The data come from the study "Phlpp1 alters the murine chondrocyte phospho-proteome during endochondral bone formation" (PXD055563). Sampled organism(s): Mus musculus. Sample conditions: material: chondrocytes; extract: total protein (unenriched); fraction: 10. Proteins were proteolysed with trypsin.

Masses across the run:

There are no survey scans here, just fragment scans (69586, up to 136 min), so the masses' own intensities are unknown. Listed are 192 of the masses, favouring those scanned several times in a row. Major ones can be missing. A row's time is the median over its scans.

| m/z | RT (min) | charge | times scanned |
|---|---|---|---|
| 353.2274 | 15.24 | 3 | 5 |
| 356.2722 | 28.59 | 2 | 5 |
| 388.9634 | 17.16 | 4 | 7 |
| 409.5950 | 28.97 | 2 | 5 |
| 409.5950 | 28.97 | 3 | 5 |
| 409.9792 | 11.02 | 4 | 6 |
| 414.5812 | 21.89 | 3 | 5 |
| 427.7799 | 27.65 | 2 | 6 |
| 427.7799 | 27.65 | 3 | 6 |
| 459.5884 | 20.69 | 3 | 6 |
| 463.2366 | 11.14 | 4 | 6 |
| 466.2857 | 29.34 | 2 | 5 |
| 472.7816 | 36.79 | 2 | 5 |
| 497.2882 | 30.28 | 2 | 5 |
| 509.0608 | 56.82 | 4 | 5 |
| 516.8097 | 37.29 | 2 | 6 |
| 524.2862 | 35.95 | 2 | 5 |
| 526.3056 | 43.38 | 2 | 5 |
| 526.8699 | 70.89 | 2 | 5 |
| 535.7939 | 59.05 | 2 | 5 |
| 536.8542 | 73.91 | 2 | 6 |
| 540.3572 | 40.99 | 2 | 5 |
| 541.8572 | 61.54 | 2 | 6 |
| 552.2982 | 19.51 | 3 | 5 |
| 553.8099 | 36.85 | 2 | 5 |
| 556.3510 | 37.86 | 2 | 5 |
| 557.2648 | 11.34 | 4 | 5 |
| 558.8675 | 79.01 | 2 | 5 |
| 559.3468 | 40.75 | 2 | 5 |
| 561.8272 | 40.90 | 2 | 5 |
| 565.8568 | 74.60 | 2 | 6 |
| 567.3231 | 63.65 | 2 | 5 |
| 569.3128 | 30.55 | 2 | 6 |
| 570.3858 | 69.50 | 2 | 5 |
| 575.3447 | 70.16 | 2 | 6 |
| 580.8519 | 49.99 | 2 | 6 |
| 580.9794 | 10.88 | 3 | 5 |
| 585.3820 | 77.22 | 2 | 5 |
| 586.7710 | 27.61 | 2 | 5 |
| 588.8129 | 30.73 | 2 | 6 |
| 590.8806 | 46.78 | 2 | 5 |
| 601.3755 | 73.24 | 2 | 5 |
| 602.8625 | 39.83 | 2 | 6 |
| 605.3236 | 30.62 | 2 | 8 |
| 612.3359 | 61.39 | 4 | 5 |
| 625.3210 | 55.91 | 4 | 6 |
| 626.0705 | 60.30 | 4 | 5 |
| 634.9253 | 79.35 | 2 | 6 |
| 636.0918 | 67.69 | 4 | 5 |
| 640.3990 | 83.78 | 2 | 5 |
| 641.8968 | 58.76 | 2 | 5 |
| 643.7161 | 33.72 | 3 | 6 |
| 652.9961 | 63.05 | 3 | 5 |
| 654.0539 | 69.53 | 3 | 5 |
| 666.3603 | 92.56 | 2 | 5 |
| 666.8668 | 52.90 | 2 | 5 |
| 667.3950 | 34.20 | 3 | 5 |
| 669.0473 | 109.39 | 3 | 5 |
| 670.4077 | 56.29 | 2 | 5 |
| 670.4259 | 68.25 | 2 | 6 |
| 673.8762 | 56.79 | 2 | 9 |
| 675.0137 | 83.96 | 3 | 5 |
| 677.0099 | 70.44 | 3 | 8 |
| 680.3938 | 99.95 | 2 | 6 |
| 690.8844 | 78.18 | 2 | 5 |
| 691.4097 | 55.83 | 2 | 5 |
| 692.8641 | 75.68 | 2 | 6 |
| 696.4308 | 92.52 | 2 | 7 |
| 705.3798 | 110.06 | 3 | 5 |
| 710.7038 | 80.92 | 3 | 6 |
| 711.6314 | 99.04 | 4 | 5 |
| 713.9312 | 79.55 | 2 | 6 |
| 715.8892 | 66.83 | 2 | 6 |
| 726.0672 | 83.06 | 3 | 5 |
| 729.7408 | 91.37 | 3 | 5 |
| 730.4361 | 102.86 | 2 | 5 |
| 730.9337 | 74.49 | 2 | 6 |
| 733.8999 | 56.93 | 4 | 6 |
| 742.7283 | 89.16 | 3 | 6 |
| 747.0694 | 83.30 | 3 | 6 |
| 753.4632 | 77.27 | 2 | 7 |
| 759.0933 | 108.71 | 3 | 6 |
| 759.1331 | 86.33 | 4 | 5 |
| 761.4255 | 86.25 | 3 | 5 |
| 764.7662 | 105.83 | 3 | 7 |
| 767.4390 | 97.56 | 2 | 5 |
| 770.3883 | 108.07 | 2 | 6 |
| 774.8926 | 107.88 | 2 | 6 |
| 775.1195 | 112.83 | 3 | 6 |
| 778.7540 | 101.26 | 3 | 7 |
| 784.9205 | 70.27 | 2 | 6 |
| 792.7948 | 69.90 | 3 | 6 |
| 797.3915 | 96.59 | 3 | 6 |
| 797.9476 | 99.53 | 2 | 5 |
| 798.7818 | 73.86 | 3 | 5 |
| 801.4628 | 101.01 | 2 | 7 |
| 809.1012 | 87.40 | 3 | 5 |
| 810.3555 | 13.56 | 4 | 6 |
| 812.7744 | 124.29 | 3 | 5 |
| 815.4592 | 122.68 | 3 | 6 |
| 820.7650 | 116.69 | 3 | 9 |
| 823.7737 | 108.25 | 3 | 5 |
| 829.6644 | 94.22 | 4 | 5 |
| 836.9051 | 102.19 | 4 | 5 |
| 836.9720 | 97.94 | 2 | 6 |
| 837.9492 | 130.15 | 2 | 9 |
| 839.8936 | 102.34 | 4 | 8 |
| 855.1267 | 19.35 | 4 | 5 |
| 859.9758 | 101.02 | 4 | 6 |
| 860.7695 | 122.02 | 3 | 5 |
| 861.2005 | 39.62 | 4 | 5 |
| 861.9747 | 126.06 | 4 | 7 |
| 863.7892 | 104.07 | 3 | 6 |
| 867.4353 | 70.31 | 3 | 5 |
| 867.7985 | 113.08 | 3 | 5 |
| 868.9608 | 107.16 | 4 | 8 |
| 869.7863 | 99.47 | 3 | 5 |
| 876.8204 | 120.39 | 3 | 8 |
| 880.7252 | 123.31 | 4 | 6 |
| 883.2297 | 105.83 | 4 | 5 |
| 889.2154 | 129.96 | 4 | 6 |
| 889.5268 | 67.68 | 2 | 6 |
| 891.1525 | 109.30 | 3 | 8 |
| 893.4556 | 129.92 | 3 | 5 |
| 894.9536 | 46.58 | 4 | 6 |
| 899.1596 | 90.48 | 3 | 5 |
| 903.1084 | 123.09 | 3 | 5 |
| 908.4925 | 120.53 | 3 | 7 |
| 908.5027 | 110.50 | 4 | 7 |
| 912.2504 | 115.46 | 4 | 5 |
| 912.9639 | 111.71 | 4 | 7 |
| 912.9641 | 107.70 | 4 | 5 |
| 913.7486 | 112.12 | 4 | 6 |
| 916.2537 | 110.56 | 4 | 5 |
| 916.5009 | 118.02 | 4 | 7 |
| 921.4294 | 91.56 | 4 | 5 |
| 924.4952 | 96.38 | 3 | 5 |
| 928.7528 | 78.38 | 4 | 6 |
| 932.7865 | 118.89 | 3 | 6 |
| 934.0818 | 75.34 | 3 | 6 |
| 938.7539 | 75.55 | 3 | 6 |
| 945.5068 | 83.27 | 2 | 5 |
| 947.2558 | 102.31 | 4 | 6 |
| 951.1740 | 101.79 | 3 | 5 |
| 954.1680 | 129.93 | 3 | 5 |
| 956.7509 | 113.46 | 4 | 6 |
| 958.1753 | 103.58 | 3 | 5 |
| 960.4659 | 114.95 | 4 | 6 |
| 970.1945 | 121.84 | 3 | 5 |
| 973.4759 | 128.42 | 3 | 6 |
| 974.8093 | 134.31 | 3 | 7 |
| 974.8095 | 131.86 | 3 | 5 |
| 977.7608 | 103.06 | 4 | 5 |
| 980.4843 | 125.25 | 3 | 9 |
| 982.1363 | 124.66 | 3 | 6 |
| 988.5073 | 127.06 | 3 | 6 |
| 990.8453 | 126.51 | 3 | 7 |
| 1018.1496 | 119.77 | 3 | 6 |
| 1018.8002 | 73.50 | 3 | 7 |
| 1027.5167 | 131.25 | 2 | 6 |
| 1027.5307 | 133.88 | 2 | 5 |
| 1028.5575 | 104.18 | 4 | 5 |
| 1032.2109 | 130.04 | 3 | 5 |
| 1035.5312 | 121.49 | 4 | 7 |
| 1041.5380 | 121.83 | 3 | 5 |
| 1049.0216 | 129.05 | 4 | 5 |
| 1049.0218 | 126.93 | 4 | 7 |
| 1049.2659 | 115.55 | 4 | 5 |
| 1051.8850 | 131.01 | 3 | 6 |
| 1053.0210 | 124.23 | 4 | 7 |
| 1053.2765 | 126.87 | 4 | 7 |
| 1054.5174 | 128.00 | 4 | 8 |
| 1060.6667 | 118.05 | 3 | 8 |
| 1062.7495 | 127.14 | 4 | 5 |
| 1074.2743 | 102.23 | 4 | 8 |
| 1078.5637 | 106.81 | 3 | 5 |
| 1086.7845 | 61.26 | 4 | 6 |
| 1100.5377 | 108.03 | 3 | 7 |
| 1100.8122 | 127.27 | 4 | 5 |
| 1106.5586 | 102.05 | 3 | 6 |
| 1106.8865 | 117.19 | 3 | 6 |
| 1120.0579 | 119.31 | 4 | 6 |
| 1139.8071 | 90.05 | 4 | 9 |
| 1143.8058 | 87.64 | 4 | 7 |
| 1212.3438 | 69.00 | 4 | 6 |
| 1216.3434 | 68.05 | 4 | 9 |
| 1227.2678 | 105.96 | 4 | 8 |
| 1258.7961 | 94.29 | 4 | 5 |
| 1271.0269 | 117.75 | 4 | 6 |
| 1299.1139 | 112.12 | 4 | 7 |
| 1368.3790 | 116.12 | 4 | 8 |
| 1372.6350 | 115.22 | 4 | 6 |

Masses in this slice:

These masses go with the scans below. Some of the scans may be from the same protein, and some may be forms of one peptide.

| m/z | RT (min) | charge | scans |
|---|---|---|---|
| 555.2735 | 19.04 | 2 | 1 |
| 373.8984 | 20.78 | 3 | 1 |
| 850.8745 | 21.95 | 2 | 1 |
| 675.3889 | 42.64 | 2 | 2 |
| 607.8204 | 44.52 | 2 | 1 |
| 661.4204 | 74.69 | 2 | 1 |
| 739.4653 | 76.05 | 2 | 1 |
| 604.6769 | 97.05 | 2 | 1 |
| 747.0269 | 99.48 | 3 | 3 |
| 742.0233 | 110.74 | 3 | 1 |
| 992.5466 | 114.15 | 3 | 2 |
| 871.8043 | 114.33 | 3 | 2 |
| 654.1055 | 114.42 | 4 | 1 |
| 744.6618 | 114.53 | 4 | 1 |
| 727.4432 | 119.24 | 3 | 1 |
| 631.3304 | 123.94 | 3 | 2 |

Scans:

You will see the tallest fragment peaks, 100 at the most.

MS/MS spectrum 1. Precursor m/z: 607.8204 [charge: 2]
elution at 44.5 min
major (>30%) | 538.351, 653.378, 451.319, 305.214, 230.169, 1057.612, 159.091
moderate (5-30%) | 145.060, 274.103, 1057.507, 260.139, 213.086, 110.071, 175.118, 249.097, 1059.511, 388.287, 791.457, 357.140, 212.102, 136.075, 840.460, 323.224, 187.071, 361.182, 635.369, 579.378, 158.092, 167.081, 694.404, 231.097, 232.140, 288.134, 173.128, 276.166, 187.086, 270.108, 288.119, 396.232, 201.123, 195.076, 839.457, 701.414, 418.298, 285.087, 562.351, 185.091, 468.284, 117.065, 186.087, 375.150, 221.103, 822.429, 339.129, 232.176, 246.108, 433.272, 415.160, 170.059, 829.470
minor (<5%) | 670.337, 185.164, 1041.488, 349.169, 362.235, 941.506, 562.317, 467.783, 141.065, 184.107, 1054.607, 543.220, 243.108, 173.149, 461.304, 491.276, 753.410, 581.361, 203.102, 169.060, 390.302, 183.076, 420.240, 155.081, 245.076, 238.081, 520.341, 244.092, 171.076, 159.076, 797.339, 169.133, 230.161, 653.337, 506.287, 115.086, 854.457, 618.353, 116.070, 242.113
Assignments: 175.118 -> y1, 232.140 -> y2, 361.182 -> y3, 797.339 -> y7, 418.298 -> b1, 581.361 -> b2, 854.457 -> b5, 158.092 -> y1-NH3, 390.302 -> a1, 136.075 -> imm Y, 305.214 -> whole tag
Putative peptide: (+304.21)-IYASDEGR
Estimated confidence: tentative
Source protein: Inositol hexakisphosphate and diphosphoinositol-pentakisphosphate kinase 1 (Ppip5k1, A2ARP1) (or a close relative), if the peptide is right

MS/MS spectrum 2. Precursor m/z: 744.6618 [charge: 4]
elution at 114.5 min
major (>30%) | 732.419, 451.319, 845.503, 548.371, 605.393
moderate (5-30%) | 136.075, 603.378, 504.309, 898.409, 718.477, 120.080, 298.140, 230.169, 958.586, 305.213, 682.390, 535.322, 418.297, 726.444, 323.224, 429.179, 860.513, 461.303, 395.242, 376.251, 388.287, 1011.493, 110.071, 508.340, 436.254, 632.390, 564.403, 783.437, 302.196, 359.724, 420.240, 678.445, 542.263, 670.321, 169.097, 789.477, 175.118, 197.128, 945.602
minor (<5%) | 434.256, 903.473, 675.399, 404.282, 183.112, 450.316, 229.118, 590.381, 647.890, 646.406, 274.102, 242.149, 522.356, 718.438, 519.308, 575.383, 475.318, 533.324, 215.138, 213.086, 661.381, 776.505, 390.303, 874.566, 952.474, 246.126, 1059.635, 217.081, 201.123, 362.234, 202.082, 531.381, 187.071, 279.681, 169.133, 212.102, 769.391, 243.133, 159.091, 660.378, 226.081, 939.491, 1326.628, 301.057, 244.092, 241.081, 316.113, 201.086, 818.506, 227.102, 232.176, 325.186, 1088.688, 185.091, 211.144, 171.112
Assignments: 451.319 -> y1, 548.371 -> y2, 605.393 -> y3, 718.477 -> y4, 945.602 -> y6, 376.251 -> b1, 504.309 -> b2, 603.378 -> b3, 732.419 -> b4, 845.503 -> b5, 958.586 -> b6, 1059.635 -> b7, 575.383 -> a3, 169.097 -> int(PA), 171.112 -> int(LG), 187.071 -> int(GE), 197.128 -> int(IT-H2O), 201.086 -> int(AE), 201.123 -> int(VE-CO), 215.138 -> int(IT), 217.081 -> int(TD), 227.102 -> int(EP), 229.118 -> int(VE), 242.149 -> int(IQ), 243.133 -> int(EI), 274.102 -> int(TDG), 298.140 -> int(EPA), 316.113 -> int(GEE), 429.179 -> int(PAEM), 542.263 -> int(PAEMI), 670.321 -> int(PAEMIQ), 305.213 -> whole tag
Putative peptide: (+304.21)-AQVEIITDGEEPAEMIQVLGPK(+304.21)
Estimated confidence: firm
Source protein: Macrophage-capping protein (Capg, Q99LB4)

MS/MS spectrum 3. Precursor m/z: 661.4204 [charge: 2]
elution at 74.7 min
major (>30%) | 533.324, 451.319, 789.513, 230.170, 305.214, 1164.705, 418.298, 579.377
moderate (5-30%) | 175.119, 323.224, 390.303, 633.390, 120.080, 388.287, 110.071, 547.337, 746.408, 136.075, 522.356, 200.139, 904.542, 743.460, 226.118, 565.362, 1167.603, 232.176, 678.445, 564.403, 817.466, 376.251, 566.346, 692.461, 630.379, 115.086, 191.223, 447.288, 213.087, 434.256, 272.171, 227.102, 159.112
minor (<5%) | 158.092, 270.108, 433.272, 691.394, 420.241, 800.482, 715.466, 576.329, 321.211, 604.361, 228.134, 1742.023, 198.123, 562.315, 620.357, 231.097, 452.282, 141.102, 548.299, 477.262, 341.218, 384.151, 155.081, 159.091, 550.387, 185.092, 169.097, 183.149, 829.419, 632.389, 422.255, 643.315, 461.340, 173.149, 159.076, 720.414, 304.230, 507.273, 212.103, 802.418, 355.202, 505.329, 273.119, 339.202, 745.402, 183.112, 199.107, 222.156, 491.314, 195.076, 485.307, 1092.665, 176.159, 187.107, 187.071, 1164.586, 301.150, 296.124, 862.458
Assignments: 451.319 -> y1, 522.356 -> y2, 579.377 -> y3, 692.461 -> y4, 789.513 -> y5, 904.542 -> y6, 418.298 -> b1, 533.324 -> b2, 630.379 -> b3, 743.460 -> b4, 800.482 -> b5, 390.303 -> a1, 505.329 -> a2, 715.466 -> a4, 339.202 -> int(PIGA), 305.214 -> whole tag
Putative peptide: (+304.21)-LDPIGAK(+304.21)
Estimated confidence: firm
Source protein: GrpE protein homolog 1, mitochondrial (Grpel1, Q99LP6)

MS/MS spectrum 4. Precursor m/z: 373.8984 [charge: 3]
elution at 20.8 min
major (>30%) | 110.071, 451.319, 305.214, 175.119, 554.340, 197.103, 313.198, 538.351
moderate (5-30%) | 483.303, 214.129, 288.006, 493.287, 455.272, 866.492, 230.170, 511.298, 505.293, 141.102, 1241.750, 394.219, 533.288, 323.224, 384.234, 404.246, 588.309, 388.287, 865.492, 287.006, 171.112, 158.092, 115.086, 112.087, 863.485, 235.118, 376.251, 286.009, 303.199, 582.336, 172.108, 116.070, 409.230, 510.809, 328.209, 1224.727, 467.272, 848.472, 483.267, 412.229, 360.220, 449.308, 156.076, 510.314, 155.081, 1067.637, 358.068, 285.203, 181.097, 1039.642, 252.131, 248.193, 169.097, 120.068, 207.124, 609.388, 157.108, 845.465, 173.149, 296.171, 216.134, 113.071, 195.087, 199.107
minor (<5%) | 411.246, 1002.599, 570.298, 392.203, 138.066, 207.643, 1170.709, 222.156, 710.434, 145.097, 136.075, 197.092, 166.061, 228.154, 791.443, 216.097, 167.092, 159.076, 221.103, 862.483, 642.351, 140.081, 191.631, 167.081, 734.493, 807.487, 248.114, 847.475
Assignments: 451.319 -> y1, 538.351 -> y2, 609.388 -> y3, 710.434 -> y4, 807.487 -> y5, 404.246 -> y5(2+), 510.809 -> y7(2+), 313.198 -> b3, 511.298 -> b5, 582.336 -> b6, 1002.599 -> y7-H2O, 296.171 -> b3-NH3, 493.287 -> b5-H2O, 285.203 -> a3, 483.303 -> a5, 554.340 -> a6, 412.229 -> int(GRPT), 112.087 -> imm R-NH3, 305.214 -> whole tag
Putative peptide: VGRPTASK(+304.21)
Estimated confidence: firm
Source protein: Nuclear ubiquitous casein and cyclin-dependent kinase substrate 1 (Nucks1, Q80XU3)

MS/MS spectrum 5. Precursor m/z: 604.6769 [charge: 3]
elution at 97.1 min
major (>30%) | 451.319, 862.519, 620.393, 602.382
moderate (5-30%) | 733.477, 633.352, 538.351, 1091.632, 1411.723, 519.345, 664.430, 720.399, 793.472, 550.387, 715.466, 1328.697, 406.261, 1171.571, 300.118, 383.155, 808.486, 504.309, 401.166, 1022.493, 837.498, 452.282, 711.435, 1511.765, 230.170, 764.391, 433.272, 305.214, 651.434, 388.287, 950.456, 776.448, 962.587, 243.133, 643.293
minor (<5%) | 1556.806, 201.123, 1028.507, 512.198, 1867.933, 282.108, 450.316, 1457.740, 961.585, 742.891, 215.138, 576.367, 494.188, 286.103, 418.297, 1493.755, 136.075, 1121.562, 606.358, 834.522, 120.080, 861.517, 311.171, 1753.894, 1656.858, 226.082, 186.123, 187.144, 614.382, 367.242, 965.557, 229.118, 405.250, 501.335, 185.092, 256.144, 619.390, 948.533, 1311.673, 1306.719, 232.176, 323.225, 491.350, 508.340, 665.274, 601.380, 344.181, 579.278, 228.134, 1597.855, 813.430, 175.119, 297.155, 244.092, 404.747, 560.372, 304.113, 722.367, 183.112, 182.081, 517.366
Assignments: 451.319 -> y1, 614.382 -> y2, 711.435 -> y3, 808.486 -> y4, 404.747 -> y4(2+), 452.282 -> b1, 606.358 -> b3, 720.399 -> b4, 120.080 -> imm F, 136.075 -> imm Y, 305.214 -> whole tag, 405.250 -> y4(2+)+i
Putative peptide: (+304.21)-FPGNPWPPYK(+304.21) with an M+1 precursor
Estimated confidence: firm
Source protein: E3 ubiquitin-protein ligase UBR3 (Ubr3, Q5U430)

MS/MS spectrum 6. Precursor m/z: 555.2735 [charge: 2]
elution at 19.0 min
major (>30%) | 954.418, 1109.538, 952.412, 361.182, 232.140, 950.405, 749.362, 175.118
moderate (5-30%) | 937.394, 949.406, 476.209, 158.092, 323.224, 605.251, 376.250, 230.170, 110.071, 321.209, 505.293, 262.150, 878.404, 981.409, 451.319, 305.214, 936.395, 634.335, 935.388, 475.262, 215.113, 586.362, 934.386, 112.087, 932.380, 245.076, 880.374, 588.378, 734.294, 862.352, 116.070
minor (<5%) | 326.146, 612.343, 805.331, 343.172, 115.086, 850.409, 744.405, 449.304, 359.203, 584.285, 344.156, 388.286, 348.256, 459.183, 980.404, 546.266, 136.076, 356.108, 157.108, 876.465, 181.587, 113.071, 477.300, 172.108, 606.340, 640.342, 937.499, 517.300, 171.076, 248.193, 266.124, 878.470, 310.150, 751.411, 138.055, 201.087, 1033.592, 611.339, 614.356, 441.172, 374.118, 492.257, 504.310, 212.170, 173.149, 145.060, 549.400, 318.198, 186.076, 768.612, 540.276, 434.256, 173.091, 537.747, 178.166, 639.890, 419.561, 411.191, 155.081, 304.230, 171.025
Assignments: 175.118 -> y1, 232.140 -> y2, 361.182 -> y3, 476.209 -> y4, 605.251 -> y5, 734.294 -> y6, 376.250 -> b1, 505.293 -> b2, 634.335 -> b3, 749.362 -> b4, 878.404 -> b5, 157.108 -> y1-H2O, 158.092 -> y1-NH3, 215.113 -> y2-NH3, 343.172 -> y3-H2O, 344.156 -> y3-NH3, 459.183 -> y4-NH3, 348.256 -> a1, 477.300 -> a2, 606.340 -> a3, 850.409 -> a5, 546.266 -> parent-H2O(2+), 1109.538 -> parent, 356.108 -> int(EED-H2O), 374.118 -> int(EED), 112.087 -> imm R-NH3, 305.214 -> whole tag
Putative peptide: (+304.21)-AEEDEGR
Estimated confidence: firm
Source protein: Calmodulin-regulated spectrin-associated protein 1 (Camsap1, A2AHC3)

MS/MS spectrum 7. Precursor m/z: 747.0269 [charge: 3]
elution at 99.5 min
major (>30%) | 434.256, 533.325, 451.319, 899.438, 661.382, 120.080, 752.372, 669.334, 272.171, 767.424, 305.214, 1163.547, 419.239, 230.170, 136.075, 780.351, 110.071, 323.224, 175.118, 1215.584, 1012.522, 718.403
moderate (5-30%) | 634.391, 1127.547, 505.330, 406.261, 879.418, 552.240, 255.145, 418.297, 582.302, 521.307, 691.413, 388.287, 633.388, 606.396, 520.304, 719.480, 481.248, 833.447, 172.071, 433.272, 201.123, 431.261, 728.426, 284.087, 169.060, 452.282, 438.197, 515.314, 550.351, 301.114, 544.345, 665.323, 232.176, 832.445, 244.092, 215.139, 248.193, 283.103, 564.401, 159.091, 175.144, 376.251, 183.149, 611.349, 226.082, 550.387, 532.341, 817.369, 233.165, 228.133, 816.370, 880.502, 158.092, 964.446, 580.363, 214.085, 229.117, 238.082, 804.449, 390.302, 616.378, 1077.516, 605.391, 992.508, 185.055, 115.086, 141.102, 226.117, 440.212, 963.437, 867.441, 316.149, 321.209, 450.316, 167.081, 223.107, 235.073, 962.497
Assignments: 175.118 -> y1, 272.171 -> y2, 419.239 -> y3, 582.302 -> y4, 669.334 -> y5, 816.370 -> y6, 963.437 -> y7, 434.256 -> b1, 533.325 -> b2, 661.382 -> b3, 718.403 -> b4, 832.445 -> b5, 1163.547 -> b8, 158.092 -> y1-NH3, 255.145 -> y2-NH3, 752.372 -> y6-CH4SO, 899.438 -> y7-CH4SO, 1012.522 -> y8-CH4SO, 1127.547 -> y9-CH4SO, 515.314 -> b2-H2O, 406.261 -> a1, 505.330 -> a2, 633.388 -> a3, 804.449 -> a5, 283.103 -> int(GNE-H2O), 301.114 -> int(GNE), 316.149 -> int(SDL), 120.080 -> imm F, 136.075 -> imm Y, 305.214 -> whole tag, 817.369 -> y6+i
Putative peptide: (+304.21)-EVQGNESDLFM(+15.99)SYFPR
Estimated confidence: firm
Source protein: Macrophage-capping protein (Capg, Q99LB4)

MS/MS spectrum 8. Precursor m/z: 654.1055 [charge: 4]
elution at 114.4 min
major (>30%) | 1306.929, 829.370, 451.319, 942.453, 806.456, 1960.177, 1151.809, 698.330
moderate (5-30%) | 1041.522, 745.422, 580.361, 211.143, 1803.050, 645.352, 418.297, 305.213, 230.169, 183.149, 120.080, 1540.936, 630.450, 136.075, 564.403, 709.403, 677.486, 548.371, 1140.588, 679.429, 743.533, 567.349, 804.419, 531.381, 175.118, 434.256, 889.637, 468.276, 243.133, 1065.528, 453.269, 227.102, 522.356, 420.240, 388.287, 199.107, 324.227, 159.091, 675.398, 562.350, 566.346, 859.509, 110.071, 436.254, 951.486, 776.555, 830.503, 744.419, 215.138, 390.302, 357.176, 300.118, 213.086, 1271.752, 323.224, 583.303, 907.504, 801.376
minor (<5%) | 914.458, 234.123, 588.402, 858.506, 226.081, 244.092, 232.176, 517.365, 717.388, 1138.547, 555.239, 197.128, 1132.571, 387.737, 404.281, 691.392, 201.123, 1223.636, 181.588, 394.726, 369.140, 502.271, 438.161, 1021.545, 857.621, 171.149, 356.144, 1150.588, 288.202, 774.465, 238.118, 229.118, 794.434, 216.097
Assignments: 451.319 -> y1, 580.361 -> y2, 709.403 -> y3, 806.456 -> y4, 907.504 -> y5, 1021.545 -> y6, 1150.588 -> y7, 468.276 -> b1, 583.303 -> b2, 698.330 -> b3, 829.370 -> b4, 942.453 -> b5, 1041.522 -> b6, 1140.588 -> b7, 562.350 -> y2-H2O, 691.392 -> y3-H2O, 394.726 -> y4-H2O(2+), 502.271 -> y6-H2O(2+), 1132.571 -> y7-H2O, 801.376 -> a4, 914.458 -> a5, 324.227 -> int(PII), 356.144 -> int(PEE), 357.176 -> int(IEN), 453.269 -> int(PIIE), 136.075 -> imm Y, 305.213 -> whole tag
Putative peptide: (+304.21)-YDDMLVVPIIENTPEEK(+304.21)
Estimated confidence: firm
Source protein: Methylthioribulose-1-phosphate dehydratase (Apip, Q9WVQ5)

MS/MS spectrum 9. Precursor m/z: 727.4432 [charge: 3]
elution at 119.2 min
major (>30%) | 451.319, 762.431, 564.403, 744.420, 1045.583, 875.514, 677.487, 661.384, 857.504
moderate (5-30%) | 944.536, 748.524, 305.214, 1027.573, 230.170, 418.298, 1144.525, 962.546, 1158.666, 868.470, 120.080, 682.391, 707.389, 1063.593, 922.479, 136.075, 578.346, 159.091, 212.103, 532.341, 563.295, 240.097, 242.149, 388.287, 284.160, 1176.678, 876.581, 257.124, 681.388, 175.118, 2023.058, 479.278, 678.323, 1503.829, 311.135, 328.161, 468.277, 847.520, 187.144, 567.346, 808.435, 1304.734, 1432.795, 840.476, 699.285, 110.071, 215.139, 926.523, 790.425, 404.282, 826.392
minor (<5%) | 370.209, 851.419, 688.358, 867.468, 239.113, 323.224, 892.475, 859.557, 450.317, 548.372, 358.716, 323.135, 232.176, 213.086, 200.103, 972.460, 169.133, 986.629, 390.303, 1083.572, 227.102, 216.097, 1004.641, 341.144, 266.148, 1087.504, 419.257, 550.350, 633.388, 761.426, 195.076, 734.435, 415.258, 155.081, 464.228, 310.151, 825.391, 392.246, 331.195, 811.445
Assignments: 451.319 -> y1, 564.403 -> y2, 677.487 -> y3, 748.524 -> y4, 876.581 -> y5, 1004.641 -> y6, 418.298 -> b1, 532.341 -> b2, 661.384 -> b3, 762.431 -> b4, 875.514 -> b5, 962.546 -> b6, 1063.593 -> b7, 1176.678 -> b8, 1304.734 -> b9, 1432.795 -> b10, 1503.829 -> b11, 859.557 -> y5-NH3, 744.420 -> b4-H2O, 857.504 -> b5-H2O, 944.536 -> b6-H2O, 1045.583 -> b7-H2O, 1158.666 -> b8-H2O, 390.303 -> a1, 633.388 -> a3, 734.435 -> a4, 847.520 -> a5, 187.144 -> int(TI-CO), 200.103 -> int(QA), 215.139 -> int(TI), 242.149 -> int(LQ), 257.124 -> int(QQ), 328.161 -> int(QQA), 370.209 -> int(LQQ), 305.214 -> whole tag
Putative peptide: (+304.21)-LNETISTLQQAILK(+304.21)
Estimated confidence: firm
Source protein: Calmodulin-regulated spectrin-associated protein 1 (Camsap1, A2AHC3)

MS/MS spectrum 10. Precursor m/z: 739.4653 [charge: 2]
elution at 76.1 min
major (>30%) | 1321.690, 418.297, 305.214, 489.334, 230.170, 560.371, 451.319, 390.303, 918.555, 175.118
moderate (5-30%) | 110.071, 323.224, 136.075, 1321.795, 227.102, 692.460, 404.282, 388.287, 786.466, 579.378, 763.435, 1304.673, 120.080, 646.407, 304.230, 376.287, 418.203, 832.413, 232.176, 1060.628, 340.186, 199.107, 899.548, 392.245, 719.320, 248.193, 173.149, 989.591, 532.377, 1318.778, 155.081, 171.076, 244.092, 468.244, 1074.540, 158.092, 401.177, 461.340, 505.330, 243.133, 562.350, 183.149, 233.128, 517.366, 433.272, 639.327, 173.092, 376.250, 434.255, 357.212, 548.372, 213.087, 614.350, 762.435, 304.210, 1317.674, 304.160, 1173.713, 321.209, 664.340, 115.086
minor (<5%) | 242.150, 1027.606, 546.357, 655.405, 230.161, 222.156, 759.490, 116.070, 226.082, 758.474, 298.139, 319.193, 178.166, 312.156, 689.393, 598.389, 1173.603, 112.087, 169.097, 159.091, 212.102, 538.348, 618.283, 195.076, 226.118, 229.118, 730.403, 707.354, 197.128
Assignments: 451.319 -> y1, 579.378 -> y2, 692.460 -> y3, 918.555 -> y5, 989.591 -> y6, 1060.628 -> y7, 418.297 -> b1, 489.334 -> b2, 560.371 -> b3, 786.466 -> b5, 899.548 -> b6, 1027.606 -> b7, 562.350 -> y2-NH3, 390.303 -> a1, 461.340 -> a2, 532.377 -> a3, 758.474 -> a5, 298.139 -> int(APE), 340.186 -> int(PEL), 468.244 -> int(PELQ), 305.214 -> whole tag
Putative peptide: (+304.21)-IAAPELQK(+304.21)
Estimated confidence: firm
Source protein: Papillary Renal Cell carcinoma (Translocation-associated) (Prcc, Q9EQC8)

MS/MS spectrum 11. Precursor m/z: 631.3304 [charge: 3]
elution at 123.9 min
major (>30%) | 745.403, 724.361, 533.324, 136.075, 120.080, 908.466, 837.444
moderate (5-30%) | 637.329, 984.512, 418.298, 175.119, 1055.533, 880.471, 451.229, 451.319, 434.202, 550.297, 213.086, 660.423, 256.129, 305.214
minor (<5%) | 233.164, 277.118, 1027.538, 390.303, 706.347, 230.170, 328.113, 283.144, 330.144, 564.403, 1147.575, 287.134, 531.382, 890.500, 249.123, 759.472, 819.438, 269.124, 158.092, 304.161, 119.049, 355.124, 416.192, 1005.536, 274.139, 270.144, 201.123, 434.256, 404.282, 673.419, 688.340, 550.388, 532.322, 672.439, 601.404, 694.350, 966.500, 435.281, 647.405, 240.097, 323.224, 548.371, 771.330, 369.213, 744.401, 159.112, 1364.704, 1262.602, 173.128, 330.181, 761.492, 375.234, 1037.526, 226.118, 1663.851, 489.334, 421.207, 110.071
Assignments: 175.119 -> y1, 304.161 -> y2, 451.229 -> y3, 226.118 -> y3(2+), 550.297 -> y4, 637.329 -> y5, 724.361 -> y6, 837.444 -> y7, 984.512 -> y8, 1147.575 -> y9, 1262.602 -> y10, 418.298 -> b1, 533.324 -> b2, 745.403 -> b4, 908.466 -> b5, 1055.533 -> b6, 158.092 -> y1-NH3, 287.134 -> y2-NH3, 434.202 -> y3-NH3, 706.347 -> y6-H2O, 819.438 -> y7-H2O, 966.500 -> y8-H2O, 1037.526 -> b6-H2O, 390.303 -> a1, 880.471 -> a5, 1027.538 -> a6, 173.128 -> int(IS-CO), 201.123 -> int(IS), 213.086 -> int(DP), 249.123 -> int(FE-CO), 256.129 -> int(SSV-H2O), 274.139 -> int(SSV), 277.118 -> int(FE), 328.113 -> int(DPD), 421.207 -> int(SSVF), 120.080 -> imm F, 136.075 -> imm Y, 305.214 -> whole tag
Putative peptide: (+304.21)-LDPDYFISSVFER
Estimated confidence: firm
Source protein: E3 ubiquitin-protein ligase UBR3 (Ubr3, Q5U430)

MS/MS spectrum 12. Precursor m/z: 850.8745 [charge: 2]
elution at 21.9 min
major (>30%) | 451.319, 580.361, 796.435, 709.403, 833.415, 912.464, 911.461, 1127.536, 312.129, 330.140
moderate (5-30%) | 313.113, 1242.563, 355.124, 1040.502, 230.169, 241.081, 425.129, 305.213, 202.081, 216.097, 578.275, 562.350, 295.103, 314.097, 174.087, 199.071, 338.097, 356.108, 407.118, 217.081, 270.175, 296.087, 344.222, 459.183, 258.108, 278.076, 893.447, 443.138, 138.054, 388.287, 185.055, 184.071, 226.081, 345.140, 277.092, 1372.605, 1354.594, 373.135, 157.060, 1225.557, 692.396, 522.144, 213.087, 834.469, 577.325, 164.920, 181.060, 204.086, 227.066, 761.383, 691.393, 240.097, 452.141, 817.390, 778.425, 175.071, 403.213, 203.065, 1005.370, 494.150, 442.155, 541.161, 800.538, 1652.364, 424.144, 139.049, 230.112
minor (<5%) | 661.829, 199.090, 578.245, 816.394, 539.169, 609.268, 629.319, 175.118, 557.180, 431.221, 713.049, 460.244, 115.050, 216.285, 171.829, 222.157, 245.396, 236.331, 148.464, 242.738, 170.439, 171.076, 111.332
Assignments: 451.319 -> y1, 580.361 -> y2, 709.403 -> y3, 796.435 -> y4, 911.461 -> y5, 1040.502 -> y6, 1127.536 -> y7, 1242.563 -> y8, 202.081 -> b2, 330.140 -> b3, 459.183 -> b4, 562.350 -> y2-H2O, 691.393 -> y3-H2O, 778.425 -> y4-H2O, 893.447 -> y5-H2O, 184.071 -> b2-H2O, 185.055 -> b2-NH3, 312.129 -> b3-H2O, 313.113 -> b3-NH3, 442.155 -> b4-NH3, 557.180 -> b5-NH3, 174.087 -> a2, 175.071 -> int(DS-CO), 199.071 -> int(SE-H2O), 203.065 -> int(DS), 216.097 -> int(SQ), 217.081 -> int(SE), 230.112 -> int(QE-CO), 240.097 -> int(QE-H2O), 258.108 -> int(QE), 345.140 -> int(SQE), 355.124 -> int(QED-H2O), 373.135 -> int(QED), 305.213 -> whole tag, 912.464 -> y5+i
Putative peptide: NSQEDSEDSEEK(+304.21)
Estimated confidence: firm
Source protein: Nuclear ubiquitous casein and cyclin-dependent kinase substrate 1 (Nucks1, Q80XU3)

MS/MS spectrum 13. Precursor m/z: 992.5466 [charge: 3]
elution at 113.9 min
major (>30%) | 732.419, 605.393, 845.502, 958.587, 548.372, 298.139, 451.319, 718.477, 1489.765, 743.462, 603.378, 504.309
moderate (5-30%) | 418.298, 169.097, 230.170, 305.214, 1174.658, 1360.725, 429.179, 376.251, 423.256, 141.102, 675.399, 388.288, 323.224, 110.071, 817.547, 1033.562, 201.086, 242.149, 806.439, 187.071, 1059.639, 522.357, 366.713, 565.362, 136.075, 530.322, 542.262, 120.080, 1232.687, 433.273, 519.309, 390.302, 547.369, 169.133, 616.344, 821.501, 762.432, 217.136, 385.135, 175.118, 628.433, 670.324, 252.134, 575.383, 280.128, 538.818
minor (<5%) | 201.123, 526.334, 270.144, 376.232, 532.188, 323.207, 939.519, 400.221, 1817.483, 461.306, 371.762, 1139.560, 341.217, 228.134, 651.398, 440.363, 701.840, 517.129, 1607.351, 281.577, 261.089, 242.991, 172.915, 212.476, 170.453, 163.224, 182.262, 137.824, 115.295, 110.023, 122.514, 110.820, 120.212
The same neutral mass as scan 2, at another charge. The peaks in common include that scan's b4, b5, b6, b7, y1, y2, y3 and y4.
Assignments: 451.319 -> y1, 548.372 -> y2, 605.393 -> y3, 718.477 -> y4, 817.547 -> y5, 376.251 -> b1, 504.309 -> b2, 603.378 -> b3, 732.419 -> b4, 845.502 -> b5, 958.587 -> b6, 1059.639 -> b7, 1174.658 -> b8, 1360.725 -> b10, 1489.765 -> b11, 575.383 -> a3, 141.102 -> int(PA-CO), 169.097 -> int(PA), 187.071 -> int(GE), 201.086 -> int(AE), 228.134 -> int(QV), 242.149 -> int(IQ), 261.089 -> int(EM), 280.128 -> int(EPA-H2O), 298.139 -> int(EPA), 341.217 -> int(IQV), 429.179 -> int(PAEM), 542.262 -> int(PAEMI), 670.324 -> int(PAEMIQ), 305.214 -> whole tag
Putative peptide: (+304.21)-AQVEIITDGEEPAEMIQVLGPK(+304.21)
Estimated confidence: firm
Source protein: Macrophage-capping protein (Capg, Q99LB4)

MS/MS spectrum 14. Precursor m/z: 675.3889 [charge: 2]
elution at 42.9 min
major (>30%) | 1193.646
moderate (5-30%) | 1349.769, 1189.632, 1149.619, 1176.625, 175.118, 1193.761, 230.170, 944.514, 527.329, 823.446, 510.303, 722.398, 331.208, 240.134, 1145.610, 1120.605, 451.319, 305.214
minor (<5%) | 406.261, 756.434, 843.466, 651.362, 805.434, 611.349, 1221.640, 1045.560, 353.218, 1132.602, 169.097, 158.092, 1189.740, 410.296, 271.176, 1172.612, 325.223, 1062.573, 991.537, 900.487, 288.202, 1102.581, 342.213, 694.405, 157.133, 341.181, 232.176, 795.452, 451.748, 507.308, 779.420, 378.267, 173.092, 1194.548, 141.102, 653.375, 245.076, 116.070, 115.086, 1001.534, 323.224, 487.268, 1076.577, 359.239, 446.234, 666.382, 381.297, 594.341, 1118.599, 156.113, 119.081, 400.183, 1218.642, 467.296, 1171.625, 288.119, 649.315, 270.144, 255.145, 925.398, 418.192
Assignments: 175.118 -> y1, 288.202 -> y2, 359.239 -> y3, 527.329 -> y5, 756.434 -> y8, 843.466 -> y9, 944.514 -> y10, 406.261 -> b1, 507.308 -> b2, 594.341 -> b3, 651.362 -> b4, 722.398 -> b5, 823.446 -> b6, 991.537 -> b8, 1062.573 -> b9, 158.092 -> y1-NH3, 271.176 -> y2-NH3, 342.213 -> y3-NH3, 510.303 -> y5-NH3, 611.349 -> y6-NH3, 805.434 -> b6-H2O, 378.267 -> a1, 694.405 -> a5, 795.452 -> a6, 666.382 -> parent-H2O(2+), 1349.769 -> parent, 240.134 -> int(PAA), 270.144 -> int(ATP), 341.181 -> int(ATPA), 353.218 -> int(PAAI), 305.214 -> whole tag
Putative peptide: (+304.21)-TTSGATPAAIR
Estimated confidence: firm
Source protein: Macrophage-capping protein (Capg, Q99LB4)

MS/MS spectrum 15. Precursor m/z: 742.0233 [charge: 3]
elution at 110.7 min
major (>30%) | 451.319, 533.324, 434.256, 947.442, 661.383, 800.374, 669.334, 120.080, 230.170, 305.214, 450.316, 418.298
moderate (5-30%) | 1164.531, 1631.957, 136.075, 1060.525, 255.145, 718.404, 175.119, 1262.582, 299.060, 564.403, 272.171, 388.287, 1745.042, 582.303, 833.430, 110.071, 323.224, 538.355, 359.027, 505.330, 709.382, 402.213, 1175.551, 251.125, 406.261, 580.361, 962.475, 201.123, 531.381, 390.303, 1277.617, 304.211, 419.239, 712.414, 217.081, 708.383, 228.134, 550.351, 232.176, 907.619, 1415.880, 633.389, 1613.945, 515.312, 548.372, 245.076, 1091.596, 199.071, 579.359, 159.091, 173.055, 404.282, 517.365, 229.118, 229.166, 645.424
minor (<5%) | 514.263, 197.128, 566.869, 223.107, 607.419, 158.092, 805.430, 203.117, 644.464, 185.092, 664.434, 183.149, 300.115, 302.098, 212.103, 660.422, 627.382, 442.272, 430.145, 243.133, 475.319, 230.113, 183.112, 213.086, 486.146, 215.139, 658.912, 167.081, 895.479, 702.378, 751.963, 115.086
Relative to scan 7, this peptide measures about 15.01 Da lighter. The peaks in common include that scan's b2, b3, b4, y1, y2, y3, y4 and y5.
Assignments: 175.119 -> y1, 272.171 -> y2, 419.239 -> y3, 582.303 -> y4, 669.334 -> y5, 800.374 -> y6, 947.442 -> y7, 1060.525 -> y8, 1175.551 -> y9, 1262.582 -> y10, 434.256 -> b1, 533.324 -> b2, 661.383 -> b3, 718.404 -> b4, 833.430 -> b5, 962.475 -> b6, 1164.531 -> b8, 1277.617 -> b9, 158.092 -> y1-NH3, 255.145 -> y2-NH3, 402.213 -> y3-NH3, 515.312 -> b2-H2O, 406.261 -> a1, 505.330 -> a2, 633.389 -> a3, 805.430 -> a5, 173.055 -> int(GN(+0.98)), 199.071 -> int(ES-H2O), 201.123 -> int(DL-CO), 217.081 -> int(ES), 228.134 -> int(VQ), 229.118 -> int(DL), 245.076 -> int(N(+0.98)E), 302.098 -> int(GN(+0.98)E), 120.080 -> imm F, 136.075 -> imm Y, 305.214 -> whole tag
Putative peptide: (+304.21)-EVQGN(+0.98)ESDLFMSYFPR
Estimated confidence: firm
Source protein: Macrophage-capping protein (Capg, Q99LB4)

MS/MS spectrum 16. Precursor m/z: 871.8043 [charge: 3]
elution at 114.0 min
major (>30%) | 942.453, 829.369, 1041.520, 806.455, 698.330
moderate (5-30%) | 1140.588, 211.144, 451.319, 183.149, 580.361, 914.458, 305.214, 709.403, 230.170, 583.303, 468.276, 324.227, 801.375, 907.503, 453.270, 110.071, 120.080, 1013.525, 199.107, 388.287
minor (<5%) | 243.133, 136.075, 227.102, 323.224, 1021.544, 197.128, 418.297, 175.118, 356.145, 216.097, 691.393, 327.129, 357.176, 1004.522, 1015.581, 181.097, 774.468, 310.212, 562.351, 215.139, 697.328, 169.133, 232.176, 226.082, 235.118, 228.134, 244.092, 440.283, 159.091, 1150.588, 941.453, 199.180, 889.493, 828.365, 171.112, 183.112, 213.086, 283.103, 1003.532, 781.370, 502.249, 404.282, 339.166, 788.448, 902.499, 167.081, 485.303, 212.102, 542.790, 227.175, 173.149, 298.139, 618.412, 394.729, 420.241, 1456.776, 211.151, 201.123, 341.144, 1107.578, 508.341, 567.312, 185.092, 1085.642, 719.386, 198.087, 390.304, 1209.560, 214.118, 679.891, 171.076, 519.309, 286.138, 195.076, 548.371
The same neutral mass as scan 8, in a different charge state and at about the same time. The peaks in common include scan 8's b7, y1, y2, y3, y4, y5, y6 and y7.
Assignments: 451.319 -> y1, 580.361 -> y2, 709.403 -> y3, 806.455 -> y4, 907.503 -> y5, 1021.544 -> y6, 1150.588 -> y7, 468.276 -> b1, 583.303 -> b2, 698.330 -> b3, 829.369 -> b4, 942.453 -> b5, 1041.520 -> b6, 1140.588 -> b7, 562.351 -> y2-H2O, 691.393 -> y3-H2O, 788.448 -> y4-H2O, 394.729 -> y4-H2O(2+), 889.493 -> y5-H2O, 1003.532 -> y6-H2O, 1004.522 -> y6-NH3, 1456.776 -> y10-NH3, 440.283 -> a1, 801.375 -> a4, 914.458 -> a5, 1013.525 -> a6, 169.133 -> int(VP-CO), 171.112 -> int(TP-CO), 181.097 -> int(TP-H2O), 183.149 -> int(PI-CO), 197.128 -> int(VP), 198.087 -> int(NT-H2O), 199.107 -> int(TP), 199.180 -> int(II-CO), 211.144 -> int(PI), 215.139 -> int(IE-CO), 216.097 -> int(NT), 226.082 -> int(EN-H2O), 227.102 -> int(PE), 227.175 -> int(II), 243.133 -> int(IE), 244.092 -> int(EN), 310.212 -> int(VPI), 324.227 -> int(PII), 339.166 -> int(IEN-H2O), 356.145 -> int(PEE), 357.176 -> int(IEN), 453.270 -> int(PIIE), 567.312 -> int(PIIEN), 136.075 -> imm Y, 305.214 -> whole tag
Putative peptide: (+304.21)-YDDMLVVPIIENTPEEK(+304.21)
Estimated confidence: firm
Source protein: Methylthioribulose-1-phosphate dehydratase (Apip, Q9WVQ5)

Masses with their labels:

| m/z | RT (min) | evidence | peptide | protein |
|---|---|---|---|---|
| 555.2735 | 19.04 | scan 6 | (+304.21)-AEEDEGR | Camsap1 |
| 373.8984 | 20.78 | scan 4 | VGRPTASK(+304.21) | Nucks1 |
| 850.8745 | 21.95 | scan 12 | NSQEDSEDSEEK(+304.21) | Nucks1 |
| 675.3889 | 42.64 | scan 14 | (+304.21)-TTSGATPAAIR | Capg |
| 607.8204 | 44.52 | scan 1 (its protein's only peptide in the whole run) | (+304.21)-IYASDEGR (only a guess) | Ppip5k1 (or a close relative), if the peptide is right (rests on one peptide) |
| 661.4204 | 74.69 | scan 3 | (+304.21)-LDPIGAK(+304.21) | Grpel1 |
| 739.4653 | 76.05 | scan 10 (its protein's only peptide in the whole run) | (+304.21)-IAAPELQK(+304.21) | Prcc (rests on one peptide) |
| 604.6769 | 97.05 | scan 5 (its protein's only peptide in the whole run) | (+304.21)-FPGNPWPPYK(+304.21) with an M+1 precursor | Ubr3 (rests on one peptide) |
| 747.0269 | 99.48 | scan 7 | (+304.21)-EVQGNESDLFM(+15.99)SYFPR | Capg |
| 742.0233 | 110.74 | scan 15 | (+304.21)-EVQGN(+0.98)ESDLFMSYFPR | Capg |
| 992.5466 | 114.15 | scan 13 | (+304.21)-AQVEIITDGEEPAEMIQVLGPK(+304.21) | Capg |
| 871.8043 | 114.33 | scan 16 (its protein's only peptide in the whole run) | (+304.21)-YDDMLVVPIIENTPEEK(+304.21) | Apip (rests on one peptide) |
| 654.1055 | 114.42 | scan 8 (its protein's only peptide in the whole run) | (+304.21)-YDDMLVVPIIENTPEEK(+304.21) | Apip (rests on one peptide) |
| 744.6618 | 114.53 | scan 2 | (+304.21)-AQVEIITDGEEPAEMIQVLGPK(+304.21) | Capg |
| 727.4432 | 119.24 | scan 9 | (+304.21)-LNETISTLQQAILK(+304.21) | Camsap1 |
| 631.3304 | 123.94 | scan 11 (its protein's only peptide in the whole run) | (+304.21)-LDPDYFISSVFER | Ubr3 (rests on one peptide) |

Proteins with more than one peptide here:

- Scans 2, 7, 13, 14 and 15: 3 peptides of Macrophage-capping protein (Capg, Q99LB4). These scans cover residues 97-112, 128-138 and 207-228 of its 349 residues.
- Scans 4 and 12: 2 peptides of Nuclear ubiquitous casein and cyclin-dependent kinase substrate 1 (Nucks1, Q80XU3). These scans cover residues 53-64 and 189-196 of its 234 residues.
- Scans 5 and 11: 2 peptides of E3 ubiquitin-protein ligase UBR3 (Ubr3, Q5U430). These scans cover residues 723-735 and 895-904 of its 1889 residues.
- Scans 6 and 9: 2 peptides of Calmodulin-regulated spectrin-associated protein 1 (Camsap1, A2AHC3). These scans cover residues 705-711 and 1016-1029 of its 1581 residues.